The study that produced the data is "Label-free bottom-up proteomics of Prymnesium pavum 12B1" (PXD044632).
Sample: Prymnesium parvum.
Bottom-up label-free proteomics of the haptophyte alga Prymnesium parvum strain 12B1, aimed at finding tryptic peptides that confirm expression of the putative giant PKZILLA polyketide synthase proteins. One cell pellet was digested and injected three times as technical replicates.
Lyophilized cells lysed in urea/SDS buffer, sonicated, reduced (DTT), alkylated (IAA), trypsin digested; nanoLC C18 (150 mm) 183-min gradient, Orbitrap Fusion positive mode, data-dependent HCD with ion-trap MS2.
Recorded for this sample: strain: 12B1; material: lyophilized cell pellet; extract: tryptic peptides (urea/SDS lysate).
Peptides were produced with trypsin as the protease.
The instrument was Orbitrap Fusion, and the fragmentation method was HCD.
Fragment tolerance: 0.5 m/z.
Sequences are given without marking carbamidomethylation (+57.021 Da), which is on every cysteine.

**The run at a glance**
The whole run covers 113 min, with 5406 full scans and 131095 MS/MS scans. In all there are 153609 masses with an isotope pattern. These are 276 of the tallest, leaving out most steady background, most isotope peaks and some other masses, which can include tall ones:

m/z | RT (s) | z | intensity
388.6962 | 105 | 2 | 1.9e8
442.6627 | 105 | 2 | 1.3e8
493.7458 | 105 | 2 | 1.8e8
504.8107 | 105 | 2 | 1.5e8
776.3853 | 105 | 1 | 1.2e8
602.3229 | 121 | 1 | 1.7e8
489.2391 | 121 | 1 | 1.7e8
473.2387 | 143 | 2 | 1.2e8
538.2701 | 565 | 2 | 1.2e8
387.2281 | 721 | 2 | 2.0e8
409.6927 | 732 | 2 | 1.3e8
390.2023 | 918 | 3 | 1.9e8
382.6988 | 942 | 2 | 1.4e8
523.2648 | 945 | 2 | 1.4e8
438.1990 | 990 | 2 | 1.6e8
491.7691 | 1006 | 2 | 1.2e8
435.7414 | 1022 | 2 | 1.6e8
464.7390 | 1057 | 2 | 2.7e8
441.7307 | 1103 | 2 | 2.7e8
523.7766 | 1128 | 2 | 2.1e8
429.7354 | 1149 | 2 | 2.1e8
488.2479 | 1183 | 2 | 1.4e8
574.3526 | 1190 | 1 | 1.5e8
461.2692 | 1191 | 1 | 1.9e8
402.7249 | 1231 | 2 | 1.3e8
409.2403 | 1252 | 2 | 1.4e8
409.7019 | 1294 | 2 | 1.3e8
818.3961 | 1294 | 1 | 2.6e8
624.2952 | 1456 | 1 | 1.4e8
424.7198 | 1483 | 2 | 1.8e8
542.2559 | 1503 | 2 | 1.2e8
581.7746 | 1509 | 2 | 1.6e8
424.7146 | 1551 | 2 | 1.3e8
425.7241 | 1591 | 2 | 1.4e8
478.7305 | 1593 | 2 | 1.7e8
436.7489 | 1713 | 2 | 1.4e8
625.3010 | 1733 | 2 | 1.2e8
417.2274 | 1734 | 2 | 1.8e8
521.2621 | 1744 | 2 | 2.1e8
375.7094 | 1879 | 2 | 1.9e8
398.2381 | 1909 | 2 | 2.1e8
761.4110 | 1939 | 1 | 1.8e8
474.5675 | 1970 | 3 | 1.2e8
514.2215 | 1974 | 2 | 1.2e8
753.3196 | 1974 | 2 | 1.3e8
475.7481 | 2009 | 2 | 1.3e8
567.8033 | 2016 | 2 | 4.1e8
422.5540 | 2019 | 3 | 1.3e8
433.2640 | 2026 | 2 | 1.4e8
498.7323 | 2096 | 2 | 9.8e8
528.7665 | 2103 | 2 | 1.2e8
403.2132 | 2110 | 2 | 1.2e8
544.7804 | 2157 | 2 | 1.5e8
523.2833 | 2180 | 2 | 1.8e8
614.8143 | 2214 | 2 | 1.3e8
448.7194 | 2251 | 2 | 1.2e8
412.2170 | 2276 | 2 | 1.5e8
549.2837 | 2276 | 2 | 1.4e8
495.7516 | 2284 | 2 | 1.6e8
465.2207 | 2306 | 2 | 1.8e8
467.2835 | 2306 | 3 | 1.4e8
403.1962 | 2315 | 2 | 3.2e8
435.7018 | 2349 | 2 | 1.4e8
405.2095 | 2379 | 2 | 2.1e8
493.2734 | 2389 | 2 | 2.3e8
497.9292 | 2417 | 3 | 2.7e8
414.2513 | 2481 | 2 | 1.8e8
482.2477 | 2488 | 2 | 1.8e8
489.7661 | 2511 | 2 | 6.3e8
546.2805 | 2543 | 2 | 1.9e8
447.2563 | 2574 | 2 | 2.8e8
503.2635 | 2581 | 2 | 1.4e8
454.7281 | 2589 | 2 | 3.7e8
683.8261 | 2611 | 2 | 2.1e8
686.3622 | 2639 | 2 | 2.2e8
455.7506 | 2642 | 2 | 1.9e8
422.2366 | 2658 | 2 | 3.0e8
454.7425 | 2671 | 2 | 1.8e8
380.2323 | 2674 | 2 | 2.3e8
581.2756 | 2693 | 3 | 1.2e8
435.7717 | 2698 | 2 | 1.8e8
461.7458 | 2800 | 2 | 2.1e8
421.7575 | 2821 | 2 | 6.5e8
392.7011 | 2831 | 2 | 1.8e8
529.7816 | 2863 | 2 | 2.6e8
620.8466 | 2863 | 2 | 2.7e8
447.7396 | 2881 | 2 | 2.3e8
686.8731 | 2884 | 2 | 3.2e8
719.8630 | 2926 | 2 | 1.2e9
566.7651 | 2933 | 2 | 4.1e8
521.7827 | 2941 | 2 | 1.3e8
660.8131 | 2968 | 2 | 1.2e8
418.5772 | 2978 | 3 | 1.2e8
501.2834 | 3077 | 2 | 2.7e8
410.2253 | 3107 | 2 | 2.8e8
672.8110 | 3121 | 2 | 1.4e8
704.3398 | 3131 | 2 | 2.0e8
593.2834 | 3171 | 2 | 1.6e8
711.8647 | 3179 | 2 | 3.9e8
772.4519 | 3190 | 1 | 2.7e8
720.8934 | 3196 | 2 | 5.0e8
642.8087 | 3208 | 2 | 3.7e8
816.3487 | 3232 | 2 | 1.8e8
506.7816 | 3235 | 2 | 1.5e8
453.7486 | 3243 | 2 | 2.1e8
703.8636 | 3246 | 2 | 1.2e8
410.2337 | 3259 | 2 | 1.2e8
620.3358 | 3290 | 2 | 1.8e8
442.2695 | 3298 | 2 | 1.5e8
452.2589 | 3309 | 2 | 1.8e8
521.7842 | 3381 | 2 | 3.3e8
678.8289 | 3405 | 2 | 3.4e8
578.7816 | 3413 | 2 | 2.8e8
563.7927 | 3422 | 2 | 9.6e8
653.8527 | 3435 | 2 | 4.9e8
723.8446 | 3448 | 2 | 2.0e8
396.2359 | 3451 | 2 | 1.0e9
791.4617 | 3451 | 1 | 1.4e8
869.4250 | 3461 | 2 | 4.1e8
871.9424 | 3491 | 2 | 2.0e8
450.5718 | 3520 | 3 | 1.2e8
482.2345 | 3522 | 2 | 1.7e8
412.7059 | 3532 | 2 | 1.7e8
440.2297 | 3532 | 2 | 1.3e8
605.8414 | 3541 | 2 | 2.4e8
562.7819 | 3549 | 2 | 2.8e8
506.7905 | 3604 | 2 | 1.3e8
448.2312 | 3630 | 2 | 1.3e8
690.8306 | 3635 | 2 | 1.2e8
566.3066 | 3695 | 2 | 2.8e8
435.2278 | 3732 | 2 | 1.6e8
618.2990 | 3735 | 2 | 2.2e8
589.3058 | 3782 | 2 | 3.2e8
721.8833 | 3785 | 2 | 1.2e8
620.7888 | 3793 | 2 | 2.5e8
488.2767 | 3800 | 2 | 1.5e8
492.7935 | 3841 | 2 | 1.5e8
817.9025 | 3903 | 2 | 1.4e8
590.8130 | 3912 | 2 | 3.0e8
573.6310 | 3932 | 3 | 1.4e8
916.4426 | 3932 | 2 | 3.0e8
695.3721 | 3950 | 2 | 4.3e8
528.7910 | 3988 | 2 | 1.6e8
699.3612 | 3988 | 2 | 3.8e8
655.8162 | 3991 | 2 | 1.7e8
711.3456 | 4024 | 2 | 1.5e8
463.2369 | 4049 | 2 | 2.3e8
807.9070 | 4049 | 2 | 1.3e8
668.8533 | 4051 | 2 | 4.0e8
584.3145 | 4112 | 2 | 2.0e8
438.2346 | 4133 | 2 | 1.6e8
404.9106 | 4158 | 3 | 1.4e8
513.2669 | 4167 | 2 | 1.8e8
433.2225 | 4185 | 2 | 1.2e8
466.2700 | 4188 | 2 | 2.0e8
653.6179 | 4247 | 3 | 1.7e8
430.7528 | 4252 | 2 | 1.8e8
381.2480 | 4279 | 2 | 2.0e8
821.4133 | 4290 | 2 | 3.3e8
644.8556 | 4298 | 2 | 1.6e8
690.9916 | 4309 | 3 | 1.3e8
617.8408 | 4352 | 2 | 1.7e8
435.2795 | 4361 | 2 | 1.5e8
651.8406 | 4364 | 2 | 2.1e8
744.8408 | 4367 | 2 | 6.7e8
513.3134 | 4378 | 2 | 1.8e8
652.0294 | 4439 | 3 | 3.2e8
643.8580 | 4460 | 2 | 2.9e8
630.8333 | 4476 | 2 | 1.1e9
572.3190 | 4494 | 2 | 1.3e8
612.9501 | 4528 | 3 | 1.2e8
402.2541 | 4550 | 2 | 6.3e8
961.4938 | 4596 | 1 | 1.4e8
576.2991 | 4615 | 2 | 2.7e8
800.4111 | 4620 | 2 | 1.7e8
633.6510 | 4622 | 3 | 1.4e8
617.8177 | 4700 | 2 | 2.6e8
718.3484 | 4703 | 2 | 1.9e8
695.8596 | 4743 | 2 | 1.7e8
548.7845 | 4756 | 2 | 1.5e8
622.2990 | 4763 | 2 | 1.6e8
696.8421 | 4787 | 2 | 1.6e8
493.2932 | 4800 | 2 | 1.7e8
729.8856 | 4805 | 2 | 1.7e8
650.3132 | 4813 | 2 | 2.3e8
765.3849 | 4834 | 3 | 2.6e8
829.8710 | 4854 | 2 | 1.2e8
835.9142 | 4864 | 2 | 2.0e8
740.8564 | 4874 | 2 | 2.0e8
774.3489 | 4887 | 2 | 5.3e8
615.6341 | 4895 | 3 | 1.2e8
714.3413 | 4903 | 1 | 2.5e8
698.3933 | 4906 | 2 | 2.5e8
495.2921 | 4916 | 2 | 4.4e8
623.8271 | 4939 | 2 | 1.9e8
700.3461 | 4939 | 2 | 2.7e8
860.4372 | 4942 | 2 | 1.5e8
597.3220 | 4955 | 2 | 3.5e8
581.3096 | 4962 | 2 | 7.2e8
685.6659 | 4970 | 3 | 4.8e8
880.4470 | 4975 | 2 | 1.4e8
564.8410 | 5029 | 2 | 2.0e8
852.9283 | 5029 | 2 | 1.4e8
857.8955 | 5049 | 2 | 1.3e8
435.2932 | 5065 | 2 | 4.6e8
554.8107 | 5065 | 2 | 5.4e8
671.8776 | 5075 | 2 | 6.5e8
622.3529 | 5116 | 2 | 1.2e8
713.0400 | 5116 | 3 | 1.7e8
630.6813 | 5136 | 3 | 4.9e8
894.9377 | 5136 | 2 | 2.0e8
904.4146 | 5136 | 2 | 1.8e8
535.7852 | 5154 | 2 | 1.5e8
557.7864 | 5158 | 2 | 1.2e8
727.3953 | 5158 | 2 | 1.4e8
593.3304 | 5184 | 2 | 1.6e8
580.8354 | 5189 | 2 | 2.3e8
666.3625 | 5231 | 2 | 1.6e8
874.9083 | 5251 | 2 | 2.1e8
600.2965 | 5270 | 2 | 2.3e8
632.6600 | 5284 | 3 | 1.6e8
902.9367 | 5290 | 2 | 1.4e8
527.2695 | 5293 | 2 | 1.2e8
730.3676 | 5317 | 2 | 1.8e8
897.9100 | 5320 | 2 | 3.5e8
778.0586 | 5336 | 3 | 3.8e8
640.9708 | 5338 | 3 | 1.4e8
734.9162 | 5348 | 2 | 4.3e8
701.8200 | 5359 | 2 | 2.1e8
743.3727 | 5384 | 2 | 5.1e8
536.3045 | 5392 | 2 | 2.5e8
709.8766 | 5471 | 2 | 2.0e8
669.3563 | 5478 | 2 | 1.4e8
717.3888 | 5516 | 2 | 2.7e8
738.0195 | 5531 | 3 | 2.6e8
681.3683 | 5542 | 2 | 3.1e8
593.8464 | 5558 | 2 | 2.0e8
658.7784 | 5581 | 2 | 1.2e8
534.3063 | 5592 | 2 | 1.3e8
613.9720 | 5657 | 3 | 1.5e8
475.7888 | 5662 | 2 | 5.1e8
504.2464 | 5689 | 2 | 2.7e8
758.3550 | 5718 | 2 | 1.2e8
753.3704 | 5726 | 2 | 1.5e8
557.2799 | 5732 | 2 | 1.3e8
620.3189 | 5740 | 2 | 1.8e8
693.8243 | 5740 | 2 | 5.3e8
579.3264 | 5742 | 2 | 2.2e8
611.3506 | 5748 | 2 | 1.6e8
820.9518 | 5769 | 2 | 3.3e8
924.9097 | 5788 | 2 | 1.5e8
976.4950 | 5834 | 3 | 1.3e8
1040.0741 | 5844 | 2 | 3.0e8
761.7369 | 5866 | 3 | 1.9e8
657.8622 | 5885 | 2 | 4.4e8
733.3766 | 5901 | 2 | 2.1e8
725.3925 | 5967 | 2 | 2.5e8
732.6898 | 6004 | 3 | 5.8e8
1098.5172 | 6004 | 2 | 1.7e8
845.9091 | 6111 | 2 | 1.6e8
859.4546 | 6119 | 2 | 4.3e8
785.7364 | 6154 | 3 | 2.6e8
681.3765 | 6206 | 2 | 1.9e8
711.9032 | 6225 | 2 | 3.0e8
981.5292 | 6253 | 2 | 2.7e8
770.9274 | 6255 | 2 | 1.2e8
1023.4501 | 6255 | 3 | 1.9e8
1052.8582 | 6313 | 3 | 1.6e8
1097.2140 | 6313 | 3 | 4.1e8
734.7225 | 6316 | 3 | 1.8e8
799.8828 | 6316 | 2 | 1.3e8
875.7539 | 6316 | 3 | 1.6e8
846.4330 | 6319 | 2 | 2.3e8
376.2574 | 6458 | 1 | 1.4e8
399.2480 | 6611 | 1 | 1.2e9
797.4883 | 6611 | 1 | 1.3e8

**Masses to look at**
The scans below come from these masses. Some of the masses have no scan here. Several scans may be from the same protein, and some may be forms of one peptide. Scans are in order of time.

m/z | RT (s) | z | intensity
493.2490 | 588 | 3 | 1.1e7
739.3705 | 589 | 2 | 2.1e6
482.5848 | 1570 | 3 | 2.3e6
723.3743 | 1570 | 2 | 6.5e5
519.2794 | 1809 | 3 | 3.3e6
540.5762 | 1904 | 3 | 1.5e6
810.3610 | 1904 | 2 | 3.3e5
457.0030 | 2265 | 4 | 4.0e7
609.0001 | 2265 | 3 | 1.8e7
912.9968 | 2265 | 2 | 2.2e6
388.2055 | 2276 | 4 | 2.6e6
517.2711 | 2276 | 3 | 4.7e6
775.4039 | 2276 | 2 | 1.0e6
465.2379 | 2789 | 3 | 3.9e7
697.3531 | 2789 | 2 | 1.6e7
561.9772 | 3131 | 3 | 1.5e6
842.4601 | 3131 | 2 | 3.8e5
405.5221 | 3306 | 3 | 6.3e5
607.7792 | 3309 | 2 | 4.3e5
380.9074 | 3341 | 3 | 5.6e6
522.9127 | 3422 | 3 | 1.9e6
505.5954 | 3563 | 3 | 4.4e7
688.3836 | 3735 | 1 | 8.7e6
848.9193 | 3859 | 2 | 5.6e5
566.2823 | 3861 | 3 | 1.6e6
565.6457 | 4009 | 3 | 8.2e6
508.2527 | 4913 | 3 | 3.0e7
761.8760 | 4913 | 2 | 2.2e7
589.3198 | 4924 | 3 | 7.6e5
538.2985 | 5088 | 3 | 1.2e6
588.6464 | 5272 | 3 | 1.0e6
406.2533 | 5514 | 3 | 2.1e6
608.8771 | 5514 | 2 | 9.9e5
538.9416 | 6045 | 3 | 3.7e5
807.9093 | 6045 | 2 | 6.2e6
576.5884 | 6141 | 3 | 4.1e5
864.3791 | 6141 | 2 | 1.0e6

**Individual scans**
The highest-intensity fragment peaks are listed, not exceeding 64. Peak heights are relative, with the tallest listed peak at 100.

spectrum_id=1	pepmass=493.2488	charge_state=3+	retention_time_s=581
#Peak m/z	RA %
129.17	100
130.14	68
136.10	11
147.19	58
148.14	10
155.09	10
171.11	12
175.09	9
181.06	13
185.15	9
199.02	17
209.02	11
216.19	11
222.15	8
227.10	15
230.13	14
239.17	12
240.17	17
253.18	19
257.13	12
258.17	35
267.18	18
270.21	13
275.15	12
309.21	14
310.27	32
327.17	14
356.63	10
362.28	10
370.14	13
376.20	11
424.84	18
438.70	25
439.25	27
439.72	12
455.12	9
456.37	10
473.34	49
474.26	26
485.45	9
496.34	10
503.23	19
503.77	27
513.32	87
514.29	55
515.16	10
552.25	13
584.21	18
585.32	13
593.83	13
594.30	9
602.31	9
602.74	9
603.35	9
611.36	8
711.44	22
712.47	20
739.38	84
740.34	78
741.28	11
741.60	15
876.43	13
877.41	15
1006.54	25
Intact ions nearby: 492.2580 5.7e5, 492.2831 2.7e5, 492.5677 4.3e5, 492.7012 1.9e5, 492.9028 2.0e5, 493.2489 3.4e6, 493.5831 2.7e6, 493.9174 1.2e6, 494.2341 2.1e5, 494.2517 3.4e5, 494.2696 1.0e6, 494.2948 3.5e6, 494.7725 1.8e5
Possible identities:
- IRENPEHEPTQK [99%]
Peaks accounted for:
129.17  y1-H2O
147.19  y1
253.18  b2-NH3
257.13  b4++ or y2-H2O
258.17  y2-NH3
270.21  b2
275.15  y2
370.14  y6++ or b6++
376.20  y3
473.34  y4
503.23  b8++
513.32  b4
602.31  y5
739.38  y6 or b6
876.43  b7

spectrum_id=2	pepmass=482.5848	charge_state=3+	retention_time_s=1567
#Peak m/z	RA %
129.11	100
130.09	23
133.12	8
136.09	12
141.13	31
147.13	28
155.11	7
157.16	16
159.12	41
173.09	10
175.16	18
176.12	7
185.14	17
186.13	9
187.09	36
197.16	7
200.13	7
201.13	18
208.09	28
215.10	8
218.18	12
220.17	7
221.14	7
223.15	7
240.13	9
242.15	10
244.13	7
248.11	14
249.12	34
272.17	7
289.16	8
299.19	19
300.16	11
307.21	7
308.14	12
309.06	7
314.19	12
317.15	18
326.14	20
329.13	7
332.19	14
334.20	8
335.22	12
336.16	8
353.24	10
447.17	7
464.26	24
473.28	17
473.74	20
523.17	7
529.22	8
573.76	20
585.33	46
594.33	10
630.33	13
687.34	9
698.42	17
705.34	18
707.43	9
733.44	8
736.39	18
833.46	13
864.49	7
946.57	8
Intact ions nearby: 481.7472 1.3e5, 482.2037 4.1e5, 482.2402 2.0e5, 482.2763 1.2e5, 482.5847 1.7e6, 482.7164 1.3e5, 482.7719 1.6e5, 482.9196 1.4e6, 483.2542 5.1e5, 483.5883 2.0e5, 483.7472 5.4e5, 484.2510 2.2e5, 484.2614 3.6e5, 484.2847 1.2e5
Possible identities:
- GELAEIKEEDGKK [99%]
Peaks accounted for:
129.11  y1-H2O
147.13  y1
159.12  a2
187.09  b2
272.17  a3
307.21  b6++
314.19  y3-H2O
332.19  y3
353.24  y6++ or b4-H2O
447.17  y4
473.74  y8++
573.76  y10++
630.33  y11++
705.34  y6
833.46  y7
946.57  y8

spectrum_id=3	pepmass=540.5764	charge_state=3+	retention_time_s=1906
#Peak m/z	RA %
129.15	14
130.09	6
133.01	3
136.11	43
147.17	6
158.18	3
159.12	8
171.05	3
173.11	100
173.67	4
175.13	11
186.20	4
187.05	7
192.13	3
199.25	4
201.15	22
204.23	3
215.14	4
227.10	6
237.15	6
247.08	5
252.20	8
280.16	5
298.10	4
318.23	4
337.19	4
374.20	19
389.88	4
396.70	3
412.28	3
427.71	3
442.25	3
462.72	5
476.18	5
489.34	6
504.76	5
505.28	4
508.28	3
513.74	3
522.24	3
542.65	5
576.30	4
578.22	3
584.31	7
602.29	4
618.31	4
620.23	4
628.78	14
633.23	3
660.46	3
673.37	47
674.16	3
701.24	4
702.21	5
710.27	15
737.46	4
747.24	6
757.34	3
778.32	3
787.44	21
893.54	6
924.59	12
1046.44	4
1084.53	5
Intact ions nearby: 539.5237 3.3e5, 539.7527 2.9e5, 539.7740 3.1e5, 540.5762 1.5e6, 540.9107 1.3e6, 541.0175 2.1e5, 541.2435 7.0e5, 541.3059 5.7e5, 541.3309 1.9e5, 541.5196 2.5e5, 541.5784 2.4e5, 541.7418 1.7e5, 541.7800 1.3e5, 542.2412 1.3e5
Possible identities:
- SLYTACHNPSDGAAR [99%]
Peaks accounted for:
136.11  imm(Y)
159.12  y3++
173.11  a2
175.13  y1
201.15  b2
337.19  y7++
374.20  y4
462.72  y9++
489.34  y5
576.30  y6
628.78  y12++
673.37  y7
710.27  y13++
787.44  y8
924.59  y9
1084.53  y10

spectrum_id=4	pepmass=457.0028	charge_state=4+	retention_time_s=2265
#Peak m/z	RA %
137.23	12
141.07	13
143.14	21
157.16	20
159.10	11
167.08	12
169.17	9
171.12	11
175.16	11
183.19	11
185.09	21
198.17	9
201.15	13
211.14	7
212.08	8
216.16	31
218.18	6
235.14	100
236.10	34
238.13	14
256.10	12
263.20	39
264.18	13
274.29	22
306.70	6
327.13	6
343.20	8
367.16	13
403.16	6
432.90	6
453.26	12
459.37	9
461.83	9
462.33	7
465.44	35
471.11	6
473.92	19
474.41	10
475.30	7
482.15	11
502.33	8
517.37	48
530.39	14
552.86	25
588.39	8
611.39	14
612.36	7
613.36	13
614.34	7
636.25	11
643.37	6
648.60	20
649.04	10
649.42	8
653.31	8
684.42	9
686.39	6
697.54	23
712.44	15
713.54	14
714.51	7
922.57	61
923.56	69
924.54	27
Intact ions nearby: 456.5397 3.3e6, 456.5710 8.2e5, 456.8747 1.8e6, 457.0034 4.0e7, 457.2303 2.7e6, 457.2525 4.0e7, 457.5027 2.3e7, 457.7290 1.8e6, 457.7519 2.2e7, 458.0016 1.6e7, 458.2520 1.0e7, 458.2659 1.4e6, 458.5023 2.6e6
Possible identities:
- VYVAPSASKPITHAEVR [99%]
Peaks accounted for:
157.16  y1-H2O
175.16  y1
235.14  a2
263.20  b2
274.29  y2
403.16  y3
461.83  y8++
474.41  y4
502.33  a5
530.39  b5
611.39  y5
612.36  y5 isotope
648.60  y12++
712.44  y6
922.57  y8

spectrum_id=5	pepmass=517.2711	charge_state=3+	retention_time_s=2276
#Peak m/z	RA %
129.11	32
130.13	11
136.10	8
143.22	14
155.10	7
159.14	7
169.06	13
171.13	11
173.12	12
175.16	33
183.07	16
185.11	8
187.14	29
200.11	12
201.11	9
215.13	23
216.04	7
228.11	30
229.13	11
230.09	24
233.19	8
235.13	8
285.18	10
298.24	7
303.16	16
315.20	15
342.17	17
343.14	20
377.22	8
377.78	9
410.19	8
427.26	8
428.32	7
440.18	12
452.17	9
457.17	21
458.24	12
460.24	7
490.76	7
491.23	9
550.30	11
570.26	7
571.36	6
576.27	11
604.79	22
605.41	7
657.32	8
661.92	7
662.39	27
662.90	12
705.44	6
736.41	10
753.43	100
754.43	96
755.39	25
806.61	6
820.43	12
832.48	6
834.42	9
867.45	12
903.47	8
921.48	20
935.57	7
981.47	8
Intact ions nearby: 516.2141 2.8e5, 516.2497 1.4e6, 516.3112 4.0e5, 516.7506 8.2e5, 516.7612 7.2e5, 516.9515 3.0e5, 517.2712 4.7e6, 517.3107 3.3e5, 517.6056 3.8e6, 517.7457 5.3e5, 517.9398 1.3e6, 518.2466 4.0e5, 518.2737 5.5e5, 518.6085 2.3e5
Possible identities:
- GAVDGGLNIPHSEKR [98%]
Peaks accounted for:
129.11  b2
175.16  y1
200.11  a3
228.11  b3
285.18  y2-H2O
303.16  y2
343.14  b4
377.22  y6++
457.17  b6
491.23  y8++
570.26  b7
576.27  y10++
604.79  y11++
661.92  y12++
753.43  y6

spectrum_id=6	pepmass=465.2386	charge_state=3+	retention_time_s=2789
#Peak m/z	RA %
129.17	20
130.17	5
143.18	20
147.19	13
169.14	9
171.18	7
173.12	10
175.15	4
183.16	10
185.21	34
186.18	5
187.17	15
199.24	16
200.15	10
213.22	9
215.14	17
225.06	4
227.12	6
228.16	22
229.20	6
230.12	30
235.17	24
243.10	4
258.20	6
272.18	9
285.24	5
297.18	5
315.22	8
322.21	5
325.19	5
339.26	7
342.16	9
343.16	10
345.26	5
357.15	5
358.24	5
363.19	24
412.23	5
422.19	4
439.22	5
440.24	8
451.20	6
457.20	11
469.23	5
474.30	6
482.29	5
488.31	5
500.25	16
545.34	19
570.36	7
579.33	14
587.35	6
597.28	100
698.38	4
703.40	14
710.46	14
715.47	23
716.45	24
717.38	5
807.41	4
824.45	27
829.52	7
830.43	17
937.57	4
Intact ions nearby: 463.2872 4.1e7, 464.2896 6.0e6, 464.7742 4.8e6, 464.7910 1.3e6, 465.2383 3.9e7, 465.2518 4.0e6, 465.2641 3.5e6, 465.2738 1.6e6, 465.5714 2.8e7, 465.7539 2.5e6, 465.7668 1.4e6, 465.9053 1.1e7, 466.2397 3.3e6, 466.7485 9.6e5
Relative to scan 5, this peptide measures about 156.10 Da lighter. Shared peaks include scan 5's b2, b3, b4, b6 and b7. Shifted by that mass: that scan's y2 to 147.19 (y1 here), y6 to 597.28 (y5 here).
Possible identities:
- GAVDGGLNIPHSEK [99%]
Peaks accounted for:
129.17  b2
147.19  y1
228.16  b3
258.20  y2-H2O
315.22  a4
325.19  b4-H2O
343.16  b4
363.19  y3
457.20  b6
469.23  y8++
482.29  y4-H2O
500.25  y4
570.36  b7
579.33  y5-H2O
597.28  y5
710.46  y6
807.41  y7-NH3
824.45  y7
937.57  y8

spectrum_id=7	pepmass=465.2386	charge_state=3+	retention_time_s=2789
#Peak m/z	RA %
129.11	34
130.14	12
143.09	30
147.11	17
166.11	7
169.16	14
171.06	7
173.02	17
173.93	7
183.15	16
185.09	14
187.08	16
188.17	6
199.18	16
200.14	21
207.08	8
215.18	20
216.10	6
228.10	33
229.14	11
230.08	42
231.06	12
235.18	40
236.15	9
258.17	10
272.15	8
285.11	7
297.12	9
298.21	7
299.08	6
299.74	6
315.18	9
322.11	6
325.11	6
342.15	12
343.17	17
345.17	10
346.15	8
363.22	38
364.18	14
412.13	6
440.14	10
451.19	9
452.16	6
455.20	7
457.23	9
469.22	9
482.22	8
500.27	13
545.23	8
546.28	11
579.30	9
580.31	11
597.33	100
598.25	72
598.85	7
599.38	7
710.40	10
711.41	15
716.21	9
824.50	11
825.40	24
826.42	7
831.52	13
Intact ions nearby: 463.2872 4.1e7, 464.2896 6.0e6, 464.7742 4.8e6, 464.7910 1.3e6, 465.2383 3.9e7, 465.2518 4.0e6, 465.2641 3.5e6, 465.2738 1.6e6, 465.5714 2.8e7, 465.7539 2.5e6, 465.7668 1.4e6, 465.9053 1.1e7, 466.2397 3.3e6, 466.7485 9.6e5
Same precursor as scan 6 and at about the same time. Shared peaks include scan 6's b6, y1, y3, y4, y5, y6, y7 and y8++.
Possible identities:
- GAVDGGLNIPHSEK [99%]
Peaks accounted for:
129.11  b2
147.11  y1
200.14  a3
228.10  b3
258.17  y2-H2O
315.18  a4
325.11  b4-H2O
343.17  b4
345.17  y3-H2O
363.22  y3
364.18  y3 isotope
457.23  b6
469.22  y8++
482.22  y4-H2O
500.27  y4
579.30  y5-H2O
580.31  y5-NH3
597.33  y5
710.40  y6
824.50  y7

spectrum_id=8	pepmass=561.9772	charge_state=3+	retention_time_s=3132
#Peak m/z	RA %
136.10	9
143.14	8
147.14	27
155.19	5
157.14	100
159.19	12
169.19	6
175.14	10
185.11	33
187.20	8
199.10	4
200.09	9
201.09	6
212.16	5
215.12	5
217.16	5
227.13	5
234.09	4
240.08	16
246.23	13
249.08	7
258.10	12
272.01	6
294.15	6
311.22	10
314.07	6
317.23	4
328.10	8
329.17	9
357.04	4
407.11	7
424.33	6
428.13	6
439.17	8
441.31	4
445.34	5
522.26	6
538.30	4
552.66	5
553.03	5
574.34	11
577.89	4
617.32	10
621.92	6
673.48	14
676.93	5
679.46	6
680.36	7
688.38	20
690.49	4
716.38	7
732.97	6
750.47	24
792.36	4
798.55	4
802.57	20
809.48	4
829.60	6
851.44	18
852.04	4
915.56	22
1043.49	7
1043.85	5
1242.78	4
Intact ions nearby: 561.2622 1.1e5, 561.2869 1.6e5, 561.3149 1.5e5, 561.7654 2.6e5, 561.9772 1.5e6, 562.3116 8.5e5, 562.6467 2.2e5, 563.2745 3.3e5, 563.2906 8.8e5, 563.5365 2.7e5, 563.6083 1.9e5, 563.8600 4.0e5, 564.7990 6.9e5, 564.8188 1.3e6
Possible identities:
- AIEQAQKLEVEQAVK [99%]
Peaks accounted for:
147.14  y1
157.14  a2
159.19  y3++
185.11  b2
246.23  y2
314.07  b3
317.23  y3
424.33  b4-H2O
445.34  y4
522.26  y9++
574.34  y5
621.92  y11++
673.48  y6
676.93  y12-H2O++
750.47  y13++
802.57  y7
915.56  y8
1242.78  y11

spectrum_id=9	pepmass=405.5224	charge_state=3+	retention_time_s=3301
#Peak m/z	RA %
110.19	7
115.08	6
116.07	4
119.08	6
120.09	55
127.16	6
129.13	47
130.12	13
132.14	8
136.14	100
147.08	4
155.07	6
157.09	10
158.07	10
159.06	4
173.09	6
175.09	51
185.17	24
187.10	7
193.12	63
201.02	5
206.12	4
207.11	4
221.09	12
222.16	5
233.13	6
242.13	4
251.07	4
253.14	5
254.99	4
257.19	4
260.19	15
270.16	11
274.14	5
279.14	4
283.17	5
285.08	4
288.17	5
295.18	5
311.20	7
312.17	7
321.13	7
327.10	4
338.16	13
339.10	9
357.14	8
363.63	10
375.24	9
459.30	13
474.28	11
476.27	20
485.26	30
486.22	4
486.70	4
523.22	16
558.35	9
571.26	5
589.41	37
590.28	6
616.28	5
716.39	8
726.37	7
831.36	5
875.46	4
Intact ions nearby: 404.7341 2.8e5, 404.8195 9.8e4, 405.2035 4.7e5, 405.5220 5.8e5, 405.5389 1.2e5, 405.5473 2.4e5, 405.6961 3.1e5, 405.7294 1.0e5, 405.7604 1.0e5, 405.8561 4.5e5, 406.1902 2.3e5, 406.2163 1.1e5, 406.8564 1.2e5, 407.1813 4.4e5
Possible identities:
- GYYDGTVFHR [90%]
Peaks accounted for:
110.19  imm(H)
120.09  imm(F)
136.14  imm(Y)
157.09  y1-H2O
175.09  y1
193.12  a2
221.09  b2
295.18  y2-NH3
312.17  y2
459.30  y3
558.35  y4
716.39  y6
831.36  y7

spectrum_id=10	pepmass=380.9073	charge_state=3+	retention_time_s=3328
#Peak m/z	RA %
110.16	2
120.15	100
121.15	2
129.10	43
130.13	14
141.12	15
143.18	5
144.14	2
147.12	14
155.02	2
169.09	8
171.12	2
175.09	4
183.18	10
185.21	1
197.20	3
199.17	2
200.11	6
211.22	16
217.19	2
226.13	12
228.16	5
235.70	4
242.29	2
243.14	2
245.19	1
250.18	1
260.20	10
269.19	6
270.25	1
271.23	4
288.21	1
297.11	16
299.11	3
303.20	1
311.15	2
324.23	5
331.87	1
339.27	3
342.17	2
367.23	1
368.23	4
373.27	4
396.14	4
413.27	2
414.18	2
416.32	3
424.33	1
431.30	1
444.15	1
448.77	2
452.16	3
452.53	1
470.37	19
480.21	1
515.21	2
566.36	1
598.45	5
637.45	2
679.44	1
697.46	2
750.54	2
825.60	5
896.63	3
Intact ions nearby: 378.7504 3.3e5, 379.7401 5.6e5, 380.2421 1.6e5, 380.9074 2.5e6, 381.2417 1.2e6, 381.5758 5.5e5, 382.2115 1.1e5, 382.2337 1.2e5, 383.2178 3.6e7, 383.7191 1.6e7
Possible identities:
- FPAGAVKPLIK [99%]
Peaks accounted for:
120.15  imm(F)
129.10  y1-H2O
147.12  y1
217.19  a2
235.70  y4++
260.20  y2
413.27  y8++
448.77  y9++
470.37  y4
598.45  y5
697.46  y6
825.60  y8
896.63  y9

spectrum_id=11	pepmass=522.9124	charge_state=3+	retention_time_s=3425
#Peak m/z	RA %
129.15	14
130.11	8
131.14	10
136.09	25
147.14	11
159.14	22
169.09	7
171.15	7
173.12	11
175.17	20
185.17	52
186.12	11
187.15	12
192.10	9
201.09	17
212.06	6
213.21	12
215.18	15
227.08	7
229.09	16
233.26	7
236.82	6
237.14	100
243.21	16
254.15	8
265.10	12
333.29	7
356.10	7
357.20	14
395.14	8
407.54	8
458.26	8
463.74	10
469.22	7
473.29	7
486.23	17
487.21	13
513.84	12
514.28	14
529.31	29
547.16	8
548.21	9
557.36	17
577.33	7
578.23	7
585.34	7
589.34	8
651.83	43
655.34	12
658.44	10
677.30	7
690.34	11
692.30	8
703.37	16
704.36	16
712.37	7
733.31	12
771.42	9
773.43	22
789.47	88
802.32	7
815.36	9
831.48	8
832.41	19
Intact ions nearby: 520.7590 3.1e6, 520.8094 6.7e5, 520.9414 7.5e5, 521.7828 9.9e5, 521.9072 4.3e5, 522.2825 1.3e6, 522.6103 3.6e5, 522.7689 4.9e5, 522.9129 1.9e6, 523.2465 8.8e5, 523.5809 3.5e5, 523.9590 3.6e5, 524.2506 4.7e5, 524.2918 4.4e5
Possible identities:
- TYFNDHPYPVASR [99%]
Peaks accounted for:
136.09  imm(Y)
175.17  y1
237.14  a2
265.10  b2
333.29  y3
463.74  y8++
529.31  y5
578.23  y10++
651.83  y11++
692.30  y6
733.31  y12++
789.47  y7

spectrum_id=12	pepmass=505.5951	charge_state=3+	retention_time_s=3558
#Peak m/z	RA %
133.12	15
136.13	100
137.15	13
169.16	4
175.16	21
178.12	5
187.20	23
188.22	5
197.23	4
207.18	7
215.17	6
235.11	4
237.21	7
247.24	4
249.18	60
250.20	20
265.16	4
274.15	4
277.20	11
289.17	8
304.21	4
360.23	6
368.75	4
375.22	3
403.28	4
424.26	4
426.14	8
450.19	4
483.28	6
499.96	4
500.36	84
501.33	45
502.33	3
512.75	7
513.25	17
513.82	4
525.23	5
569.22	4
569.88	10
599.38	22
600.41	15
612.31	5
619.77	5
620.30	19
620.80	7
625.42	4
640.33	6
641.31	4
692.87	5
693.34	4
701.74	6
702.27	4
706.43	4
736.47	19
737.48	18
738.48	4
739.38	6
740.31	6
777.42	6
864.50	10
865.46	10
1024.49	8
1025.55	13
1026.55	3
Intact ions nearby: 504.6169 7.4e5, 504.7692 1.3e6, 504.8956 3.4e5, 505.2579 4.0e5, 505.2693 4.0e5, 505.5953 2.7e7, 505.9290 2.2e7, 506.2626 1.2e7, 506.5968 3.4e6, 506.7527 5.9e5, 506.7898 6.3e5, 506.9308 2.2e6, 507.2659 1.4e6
Possible identities:
- LYTLCQHVPVER [99%]
Peaks accounted for:
136.13  imm(Y)
175.16  y1
249.18  a2
277.20  b2
289.17  y7+++
304.21  y2
368.75  y6++
403.28  y3
483.28  y4-NH3
500.36  y4
513.25  y8++
599.38  y5
620.30  y10++
736.47  y6
864.50  y7
1024.49  y8

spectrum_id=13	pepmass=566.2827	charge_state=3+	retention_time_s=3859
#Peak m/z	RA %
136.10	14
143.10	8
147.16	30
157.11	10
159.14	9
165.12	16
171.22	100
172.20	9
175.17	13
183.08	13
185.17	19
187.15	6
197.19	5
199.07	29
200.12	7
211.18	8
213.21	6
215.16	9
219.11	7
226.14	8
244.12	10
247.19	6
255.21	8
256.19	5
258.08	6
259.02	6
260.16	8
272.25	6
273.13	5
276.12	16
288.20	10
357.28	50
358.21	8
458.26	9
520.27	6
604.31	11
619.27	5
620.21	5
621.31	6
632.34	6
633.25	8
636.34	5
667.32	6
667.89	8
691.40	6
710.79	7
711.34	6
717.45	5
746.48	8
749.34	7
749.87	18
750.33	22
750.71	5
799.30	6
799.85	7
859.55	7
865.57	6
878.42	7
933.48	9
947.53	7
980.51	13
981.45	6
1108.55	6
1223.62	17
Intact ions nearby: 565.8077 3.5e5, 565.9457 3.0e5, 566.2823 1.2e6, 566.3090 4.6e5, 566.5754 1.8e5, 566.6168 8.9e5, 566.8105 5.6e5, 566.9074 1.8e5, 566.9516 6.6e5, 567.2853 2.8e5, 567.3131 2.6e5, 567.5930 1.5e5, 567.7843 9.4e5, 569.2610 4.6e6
Possible identities:
- VVFQDKDDEYTPLK [99%]
Peaks accounted for:
136.10  imm(Y)
147.16  y1
171.22  a2
199.07  b2
260.16  y2
357.28  y3
358.21  y3 isotope
458.26  y4
604.31  y5-NH3
621.31  y5
667.32  y11-H2O++
717.45  b6
749.87  y12++
865.57  y7
947.53  b8
980.51  y8
981.45  y8 isotope
1108.55  y9
1223.62  y10

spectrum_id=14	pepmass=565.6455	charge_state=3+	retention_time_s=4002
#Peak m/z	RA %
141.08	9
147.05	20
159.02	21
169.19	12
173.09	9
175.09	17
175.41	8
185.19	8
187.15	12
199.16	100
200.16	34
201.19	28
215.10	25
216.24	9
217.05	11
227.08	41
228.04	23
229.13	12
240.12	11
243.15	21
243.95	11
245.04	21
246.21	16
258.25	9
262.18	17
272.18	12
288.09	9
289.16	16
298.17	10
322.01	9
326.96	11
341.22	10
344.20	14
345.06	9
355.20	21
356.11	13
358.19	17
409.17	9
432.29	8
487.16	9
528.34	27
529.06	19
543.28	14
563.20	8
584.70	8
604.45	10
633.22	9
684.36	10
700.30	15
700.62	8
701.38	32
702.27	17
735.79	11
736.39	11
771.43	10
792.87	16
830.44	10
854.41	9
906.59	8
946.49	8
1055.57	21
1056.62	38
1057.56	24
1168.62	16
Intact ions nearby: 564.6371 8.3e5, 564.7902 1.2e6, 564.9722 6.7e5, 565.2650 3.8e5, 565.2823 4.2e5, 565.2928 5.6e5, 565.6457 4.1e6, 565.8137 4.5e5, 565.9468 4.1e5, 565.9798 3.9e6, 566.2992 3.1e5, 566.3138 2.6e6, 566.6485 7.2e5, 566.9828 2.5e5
Possible identities: none found

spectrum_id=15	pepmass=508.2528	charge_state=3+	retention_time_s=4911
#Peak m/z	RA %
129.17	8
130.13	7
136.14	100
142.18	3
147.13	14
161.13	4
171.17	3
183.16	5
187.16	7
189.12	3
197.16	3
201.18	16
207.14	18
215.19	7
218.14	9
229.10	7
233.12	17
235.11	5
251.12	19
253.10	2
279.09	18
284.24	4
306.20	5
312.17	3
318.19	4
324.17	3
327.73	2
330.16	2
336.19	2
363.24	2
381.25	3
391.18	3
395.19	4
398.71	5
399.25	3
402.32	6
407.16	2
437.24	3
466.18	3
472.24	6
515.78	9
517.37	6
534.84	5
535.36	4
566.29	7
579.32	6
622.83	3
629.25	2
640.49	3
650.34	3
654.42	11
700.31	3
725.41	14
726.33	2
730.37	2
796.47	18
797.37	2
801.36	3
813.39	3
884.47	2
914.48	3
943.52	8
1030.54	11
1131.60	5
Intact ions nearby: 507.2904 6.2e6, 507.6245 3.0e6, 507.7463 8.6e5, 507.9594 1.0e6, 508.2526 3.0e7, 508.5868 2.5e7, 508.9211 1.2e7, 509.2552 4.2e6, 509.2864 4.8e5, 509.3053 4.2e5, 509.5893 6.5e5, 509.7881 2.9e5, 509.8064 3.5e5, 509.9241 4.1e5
Possible identities:
- YDLTSFAAHDALAK [99%]
Peaks accounted for:
129.17  y1-H2O
136.14  imm(Y)
147.13  y1
201.18  y2-NH3
218.14  y2
251.12  a2
279.09  b2
327.73  y6++
363.24  y7++
398.71  y8++
402.32  y4
472.24  y9++
515.78  y10++
517.37  y5
566.29  y11++
622.83  y12++
654.42  y6
725.41  y7
726.33  y7 isotope
796.47  y8
797.37  y8 isotope
943.52  y9
1030.54  y10
1131.60  y11

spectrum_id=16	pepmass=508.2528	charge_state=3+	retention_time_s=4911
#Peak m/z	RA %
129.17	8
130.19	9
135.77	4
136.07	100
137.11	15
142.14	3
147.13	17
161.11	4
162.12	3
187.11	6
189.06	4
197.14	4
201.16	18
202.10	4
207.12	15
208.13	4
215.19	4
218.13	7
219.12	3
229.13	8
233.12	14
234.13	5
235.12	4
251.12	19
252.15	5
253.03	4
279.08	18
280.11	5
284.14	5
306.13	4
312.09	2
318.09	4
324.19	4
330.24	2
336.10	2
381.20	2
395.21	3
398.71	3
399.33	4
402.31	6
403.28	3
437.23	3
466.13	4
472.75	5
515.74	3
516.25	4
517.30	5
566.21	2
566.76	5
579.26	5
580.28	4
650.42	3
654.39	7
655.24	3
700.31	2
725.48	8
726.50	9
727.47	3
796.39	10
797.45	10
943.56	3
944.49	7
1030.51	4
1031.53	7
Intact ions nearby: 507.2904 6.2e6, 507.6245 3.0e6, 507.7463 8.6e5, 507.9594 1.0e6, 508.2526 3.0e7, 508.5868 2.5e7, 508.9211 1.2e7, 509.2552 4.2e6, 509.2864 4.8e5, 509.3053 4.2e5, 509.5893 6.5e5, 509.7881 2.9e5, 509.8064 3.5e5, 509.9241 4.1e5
The same precursor as scan 15 and at about the same time. Recurring here: that scan's y5, y6, y7, y8, y8++, y9, y10 and y10++.
Possible identities:
- YDLTSFAAHDALAK [99%]
Peaks accounted for:
130.19  y1-NH3
136.07  imm(Y)
147.13  y1
201.16  y2-NH3
218.13  y2
251.12  a2
279.08  b2
398.71  y8++
402.31  y4
515.74  y10++
517.30  y5
654.39  y6
655.24  y6 isotope
725.48  y7
796.39  y8
943.56  y9
1030.51  y10

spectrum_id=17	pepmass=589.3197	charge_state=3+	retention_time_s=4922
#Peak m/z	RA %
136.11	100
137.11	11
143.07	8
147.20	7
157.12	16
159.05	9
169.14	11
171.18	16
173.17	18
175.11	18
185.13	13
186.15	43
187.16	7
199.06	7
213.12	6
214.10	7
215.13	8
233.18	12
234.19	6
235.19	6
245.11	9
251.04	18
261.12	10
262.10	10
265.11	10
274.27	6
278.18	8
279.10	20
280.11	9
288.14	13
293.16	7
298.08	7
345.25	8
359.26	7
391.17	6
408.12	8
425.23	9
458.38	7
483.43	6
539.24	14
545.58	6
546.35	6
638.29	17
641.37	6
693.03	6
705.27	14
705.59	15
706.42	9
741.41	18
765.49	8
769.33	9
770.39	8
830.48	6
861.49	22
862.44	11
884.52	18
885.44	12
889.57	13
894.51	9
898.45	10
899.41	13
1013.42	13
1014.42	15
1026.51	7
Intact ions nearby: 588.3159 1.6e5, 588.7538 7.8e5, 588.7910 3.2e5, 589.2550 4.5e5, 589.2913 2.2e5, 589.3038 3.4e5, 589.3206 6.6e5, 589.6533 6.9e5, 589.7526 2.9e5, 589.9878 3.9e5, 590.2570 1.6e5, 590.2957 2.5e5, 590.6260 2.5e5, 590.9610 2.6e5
Possible identities:
- ANVPTGSLHSLTSALAAR [99%]
Peaks accounted for:
157.12  y1-H2O
169.14  b2-NH3
175.11  y1
186.15  b2
345.25  y7++
539.24  b11++
693.03  y14++
741.41  y15++
889.57  y9
1026.51  y10

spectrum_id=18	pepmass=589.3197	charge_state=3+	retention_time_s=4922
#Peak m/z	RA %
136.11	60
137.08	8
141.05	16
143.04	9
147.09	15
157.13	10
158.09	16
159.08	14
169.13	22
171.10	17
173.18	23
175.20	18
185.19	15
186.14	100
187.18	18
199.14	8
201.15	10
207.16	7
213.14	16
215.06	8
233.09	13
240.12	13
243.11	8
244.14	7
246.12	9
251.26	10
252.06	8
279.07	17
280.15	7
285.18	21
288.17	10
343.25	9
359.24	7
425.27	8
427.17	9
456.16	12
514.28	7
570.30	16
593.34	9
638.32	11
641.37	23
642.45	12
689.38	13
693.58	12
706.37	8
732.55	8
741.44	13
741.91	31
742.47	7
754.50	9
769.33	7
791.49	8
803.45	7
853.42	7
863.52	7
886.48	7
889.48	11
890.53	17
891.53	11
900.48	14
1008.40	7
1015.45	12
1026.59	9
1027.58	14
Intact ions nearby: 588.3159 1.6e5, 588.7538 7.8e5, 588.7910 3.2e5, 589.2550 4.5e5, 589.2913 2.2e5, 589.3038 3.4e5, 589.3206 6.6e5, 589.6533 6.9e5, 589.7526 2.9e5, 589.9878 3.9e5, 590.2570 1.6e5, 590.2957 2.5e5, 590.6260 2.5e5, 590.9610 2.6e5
Same precursor as scan 17 and at about the same time. Shared peaks include scan 17's b2, y1, y9, y10 and y15++.
Possible identities:
- ANVPTGSLHSLTSALAAR [99%]
Peaks accounted for:
157.13  y1-H2O
158.09  a2 or y1-NH3
169.13  b2-NH3
175.20  y1
186.14  b2
246.12  y2
251.26  y5++
285.18  b3
514.28  y10++
570.30  y11++ or y6-H2O
689.38  y7
741.44  y15++
889.48  y9
1026.59  y10

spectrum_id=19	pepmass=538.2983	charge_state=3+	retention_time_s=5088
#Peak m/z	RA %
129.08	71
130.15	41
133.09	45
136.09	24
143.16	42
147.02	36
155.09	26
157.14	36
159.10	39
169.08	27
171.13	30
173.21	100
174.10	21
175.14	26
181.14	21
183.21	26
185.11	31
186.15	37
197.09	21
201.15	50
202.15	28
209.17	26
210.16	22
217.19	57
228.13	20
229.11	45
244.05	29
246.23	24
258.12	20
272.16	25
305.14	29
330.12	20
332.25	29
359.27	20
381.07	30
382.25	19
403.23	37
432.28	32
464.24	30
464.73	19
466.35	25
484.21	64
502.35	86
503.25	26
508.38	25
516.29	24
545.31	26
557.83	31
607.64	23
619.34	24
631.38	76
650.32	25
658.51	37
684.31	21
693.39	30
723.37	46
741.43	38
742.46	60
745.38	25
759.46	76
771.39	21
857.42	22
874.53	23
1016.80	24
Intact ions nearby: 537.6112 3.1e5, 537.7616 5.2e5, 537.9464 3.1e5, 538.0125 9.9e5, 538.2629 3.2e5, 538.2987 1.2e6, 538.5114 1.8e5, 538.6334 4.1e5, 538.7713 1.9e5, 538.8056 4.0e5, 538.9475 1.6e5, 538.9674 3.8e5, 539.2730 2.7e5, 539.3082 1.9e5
Possible identities:
- PGTLDLSGIQDLAGKK [99%]
Peaks accounted for:
129.08  y1-H2O
147.02  y1
155.09  b2
228.13  a3
258.12  y2-NH3
332.25  y3
403.23  y4
484.21  b5
516.29  y5
631.38  y6
684.31  b7
741.43  b8
759.46  y7

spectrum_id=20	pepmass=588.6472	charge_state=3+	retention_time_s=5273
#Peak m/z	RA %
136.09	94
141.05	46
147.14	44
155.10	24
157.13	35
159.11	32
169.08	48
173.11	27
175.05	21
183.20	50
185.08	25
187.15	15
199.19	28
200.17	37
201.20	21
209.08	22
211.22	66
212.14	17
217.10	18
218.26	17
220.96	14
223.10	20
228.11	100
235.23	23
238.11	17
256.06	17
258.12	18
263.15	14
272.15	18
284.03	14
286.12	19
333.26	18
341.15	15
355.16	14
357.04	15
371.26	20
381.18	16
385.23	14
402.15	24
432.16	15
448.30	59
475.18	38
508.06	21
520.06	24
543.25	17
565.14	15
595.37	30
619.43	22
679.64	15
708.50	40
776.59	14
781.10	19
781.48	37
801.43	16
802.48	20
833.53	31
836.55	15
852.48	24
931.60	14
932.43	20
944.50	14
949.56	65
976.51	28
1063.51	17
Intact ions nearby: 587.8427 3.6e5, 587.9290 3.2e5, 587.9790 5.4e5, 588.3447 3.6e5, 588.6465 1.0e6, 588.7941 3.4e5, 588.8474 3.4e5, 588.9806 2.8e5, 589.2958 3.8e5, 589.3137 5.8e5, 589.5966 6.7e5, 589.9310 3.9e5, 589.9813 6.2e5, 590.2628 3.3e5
Possible identities:
- YVDGIALAQGPNYALAK [99%]
Peaks accounted for:
136.09  imm(Y)
147.14  y1
200.17  y2-H2O
235.23  a2
263.15  b2
385.23  y4-NH3
402.15  y4 or b8++
543.25  b11++
619.43  b6
679.64  y6
708.50  b14-H2O++
776.59  y7
833.53  y8
931.60  b9

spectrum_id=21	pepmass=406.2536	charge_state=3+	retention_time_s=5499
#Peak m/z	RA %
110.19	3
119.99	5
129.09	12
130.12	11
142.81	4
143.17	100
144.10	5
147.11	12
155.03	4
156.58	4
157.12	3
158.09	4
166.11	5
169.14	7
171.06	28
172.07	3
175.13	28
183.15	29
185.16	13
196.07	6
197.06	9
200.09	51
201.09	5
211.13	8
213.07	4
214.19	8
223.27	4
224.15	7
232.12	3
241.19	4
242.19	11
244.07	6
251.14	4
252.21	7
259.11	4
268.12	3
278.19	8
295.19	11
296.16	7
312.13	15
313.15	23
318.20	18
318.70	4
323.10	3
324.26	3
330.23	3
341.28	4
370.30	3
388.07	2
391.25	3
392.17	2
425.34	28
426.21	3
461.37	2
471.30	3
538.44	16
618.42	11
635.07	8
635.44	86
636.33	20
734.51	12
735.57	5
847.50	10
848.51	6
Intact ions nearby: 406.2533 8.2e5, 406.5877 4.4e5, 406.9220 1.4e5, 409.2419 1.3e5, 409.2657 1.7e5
Possible identities:
- GLAQLVPLLHR [99%]
Peaks accounted for:
110.19  imm(H)
143.17  a2
158.09  y1-NH3
171.06  b2
175.13  y1
214.19  a3
224.15  b3-H2O
242.19  b3 or b5++
295.19  y2-NH3
312.13  y2
318.20  y5++
370.30  b4
425.34  y3
426.21  y3 isotope
538.44  y4
618.42  y5-NH3
635.44  y5
636.33  y5 isotope
734.51  y6
735.57  y6 isotope
847.50  y7
848.51  y7 isotope

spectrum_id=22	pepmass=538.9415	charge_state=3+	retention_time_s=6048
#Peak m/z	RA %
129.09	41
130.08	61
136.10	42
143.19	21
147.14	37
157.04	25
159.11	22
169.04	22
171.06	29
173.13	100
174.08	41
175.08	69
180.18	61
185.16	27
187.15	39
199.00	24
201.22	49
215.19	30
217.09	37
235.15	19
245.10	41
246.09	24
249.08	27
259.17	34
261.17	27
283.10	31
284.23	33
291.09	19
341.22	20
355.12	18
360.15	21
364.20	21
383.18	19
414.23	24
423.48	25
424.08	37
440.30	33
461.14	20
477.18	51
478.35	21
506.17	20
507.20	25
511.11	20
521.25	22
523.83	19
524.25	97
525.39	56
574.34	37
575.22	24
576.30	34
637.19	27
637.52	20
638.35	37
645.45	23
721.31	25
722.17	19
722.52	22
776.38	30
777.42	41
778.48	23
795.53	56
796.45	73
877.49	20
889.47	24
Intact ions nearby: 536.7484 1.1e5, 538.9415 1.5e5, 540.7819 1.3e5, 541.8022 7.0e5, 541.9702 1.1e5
Possible identities:
- IM(+15.99)TDPFVGTLTFTR [99%]
Peaks accounted for:
175.08  y1
261.17  b2
477.18  b4
478.35  b4 isotope
507.20  y4-NH3
521.25  y9++
524.25  y4
574.34  b5
721.31  b6
795.53  y7
877.49  b8 or y8-NH3

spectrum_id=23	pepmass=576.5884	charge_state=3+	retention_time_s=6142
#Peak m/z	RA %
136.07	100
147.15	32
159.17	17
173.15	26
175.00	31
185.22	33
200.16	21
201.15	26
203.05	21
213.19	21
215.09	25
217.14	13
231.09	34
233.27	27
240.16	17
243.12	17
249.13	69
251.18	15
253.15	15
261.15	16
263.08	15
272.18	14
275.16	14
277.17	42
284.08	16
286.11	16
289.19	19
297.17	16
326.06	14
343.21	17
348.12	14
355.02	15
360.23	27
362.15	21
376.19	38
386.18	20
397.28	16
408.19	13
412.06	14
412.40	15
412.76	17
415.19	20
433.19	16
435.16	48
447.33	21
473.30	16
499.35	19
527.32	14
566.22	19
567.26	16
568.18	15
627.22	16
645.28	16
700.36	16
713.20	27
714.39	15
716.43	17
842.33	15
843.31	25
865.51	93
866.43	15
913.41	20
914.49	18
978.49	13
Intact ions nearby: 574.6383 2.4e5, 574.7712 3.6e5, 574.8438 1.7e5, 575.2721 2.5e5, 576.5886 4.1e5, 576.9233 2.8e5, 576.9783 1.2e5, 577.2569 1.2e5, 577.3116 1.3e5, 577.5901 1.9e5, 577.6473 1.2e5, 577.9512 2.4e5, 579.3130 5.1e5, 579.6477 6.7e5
Possible identities:
- TEELGDVAAEFMCQK [99%]
Peaks accounted for:
147.15  y1
203.05  a2
231.09  b2
275.16  y2
360.23  b3
408.19  b8++
435.16  y3
473.30  b4
499.35  b10-H2O++
566.22  y4
645.28  b6
713.20  y5
714.39  y5 isotope
842.33  y6
913.41  y7

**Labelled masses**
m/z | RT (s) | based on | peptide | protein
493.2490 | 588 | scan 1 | IRENPEHEPTQK | Large ribosomal subunit protein uL18 C-terminal eukaryotes domain-containing protein (A0AB34JFM4)
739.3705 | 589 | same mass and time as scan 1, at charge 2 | IRENPEHEPTQK | Large ribosomal subunit protein uL18 C-terminal eukaryotes domain-containing protein (A0AB34JFM4)
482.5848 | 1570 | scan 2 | GELAEIKEEDGKK | Glutathione reductase (A0AB34JC49)
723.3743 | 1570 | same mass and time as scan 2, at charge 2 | GELAEIKEEDGKK | Glutathione reductase (A0AB34JC49)
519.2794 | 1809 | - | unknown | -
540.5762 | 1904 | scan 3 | SLYTACHNPSDGAAR | Alcohol dehydrogenase 4 (A0AB34JDT8)
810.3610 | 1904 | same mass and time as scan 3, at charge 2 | SLYTACHNPSDGAAR | Alcohol dehydrogenase 4 (A0AB34JDT8)
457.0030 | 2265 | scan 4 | VYVAPSASKPITHAEVR | Uncharacterized protein (A0AB34IPZ0)
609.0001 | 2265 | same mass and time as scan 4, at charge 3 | VYVAPSASKPITHAEVR | Uncharacterized protein (A0AB34IPZ0)
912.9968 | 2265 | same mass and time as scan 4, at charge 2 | VYVAPSASKPITHAEVR | Uncharacterized protein (A0AB34IPZ0)
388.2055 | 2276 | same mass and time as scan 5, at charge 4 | GAVDGGLNIPHSEKR | Large ribosomal subunit protein uL18 C-terminal eukaryotes domain-containing protein (A0AB34JFM4)
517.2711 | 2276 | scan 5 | GAVDGGLNIPHSEKR | Large ribosomal subunit protein uL18 C-terminal eukaryotes domain-containing protein (A0AB34JFM4)
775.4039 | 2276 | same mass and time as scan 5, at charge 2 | GAVDGGLNIPHSEKR | Large ribosomal subunit protein uL18 C-terminal eukaryotes domain-containing protein (A0AB34JFM4)
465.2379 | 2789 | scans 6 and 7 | GAVDGGLNIPHSEK | Large ribosomal subunit protein uL18 C-terminal eukaryotes domain-containing protein (A0AB34JFM4)
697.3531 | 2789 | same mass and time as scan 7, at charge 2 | GAVDGGLNIPHSEK | Large ribosomal subunit protein uL18 C-terminal eukaryotes domain-containing protein (A0AB34JFM4)
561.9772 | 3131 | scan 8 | AIEQAQKLEVEQAVK | pyruvate dehydrogenase (acetyl-transferring) (A0AB34K396)
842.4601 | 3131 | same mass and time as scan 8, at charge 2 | AIEQAQKLEVEQAVK | pyruvate dehydrogenase (acetyl-transferring) (A0AB34K396)
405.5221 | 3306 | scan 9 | GYYDGTVFHR | Peptidyl-prolyl cis-trans isomerase (A0AB34JJW0)
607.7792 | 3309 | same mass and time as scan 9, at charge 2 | GYYDGTVFHR | Peptidyl-prolyl cis-trans isomerase (A0AB34JJW0)
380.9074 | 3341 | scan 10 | FPAGAVKPLIK | Peptidase A1 domain-containing protein (A0AB34JQ00)
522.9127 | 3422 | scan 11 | TYFNDHPYPVASR | Alpha-glucosidase (A0AB34K0R0)
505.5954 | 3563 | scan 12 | LYTLCQHVPVER | 60S ribosomal protein L31 (A0AB34I946)
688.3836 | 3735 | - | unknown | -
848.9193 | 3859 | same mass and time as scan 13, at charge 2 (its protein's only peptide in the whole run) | VVFQDKDDEYTPLK | endo-1,4-beta-xylanase (A0AB34IAX3) (rests on one peptide)
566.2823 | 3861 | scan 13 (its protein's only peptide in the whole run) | VVFQDKDDEYTPLK | endo-1,4-beta-xylanase (A0AB34IAX3) (rests on one peptide)
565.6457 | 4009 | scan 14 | unknown | -
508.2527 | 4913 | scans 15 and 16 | YDLTSFAAHDALAK | Uncharacterized protein (A0AB34K0E6)
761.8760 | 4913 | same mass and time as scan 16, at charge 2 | YDLTSFAAHDALAK | Uncharacterized protein (A0AB34K0E6)
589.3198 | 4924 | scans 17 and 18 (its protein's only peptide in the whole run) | ANVPTGSLHSLTSALAAR | Protein misato homolog 1 (A0AB34JPA6) (rests on one peptide)
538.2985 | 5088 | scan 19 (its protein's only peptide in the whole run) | PGTLDLSGIQDLAGKK | Protein unc-45 homolog B (A0AB34IYR1) (rests on one peptide)
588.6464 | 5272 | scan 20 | YVDGIALAQGPNYALAK | very-long-chain (3R)-3-hydroxyacyl-CoA dehydratase (A0AB34IUV9)
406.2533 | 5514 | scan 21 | GLAQLVPLLHR | Sey1/RHD3-like three-helix bundle domain-containing protein (A0AB34JUQ3)
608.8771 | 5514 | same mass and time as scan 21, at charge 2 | GLAQLVPLLHR | Sey1/RHD3-like three-helix bundle domain-containing protein (A0AB34JUQ3)
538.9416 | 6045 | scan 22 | IM(+15.99)TDPFVGTLTFTR | Elongation factor G, mitochondrial (A0AB34JSS2)
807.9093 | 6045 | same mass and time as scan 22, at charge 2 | IM(+15.99)TDPFVGTLTFTR | Elongation factor G, mitochondrial (A0AB34JSS2)
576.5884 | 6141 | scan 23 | TEELGDVAAEFMCQK | leucine--tRNA ligase (A0AB34K324)
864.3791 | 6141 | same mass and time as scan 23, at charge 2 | TEELGDVAAEFMCQK | leucine--tRNA ligase (A0AB34K324)

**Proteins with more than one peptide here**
- Scans 1, 5, 6 and 7: 3 peptides of Large ribosomal subunit protein uL18 C-terminal eukaryotes domain-containing protein (AB1Y20_023237, A0AB34JFM4). These scans cover residues 164-178 and 246-257 of its 302 residues.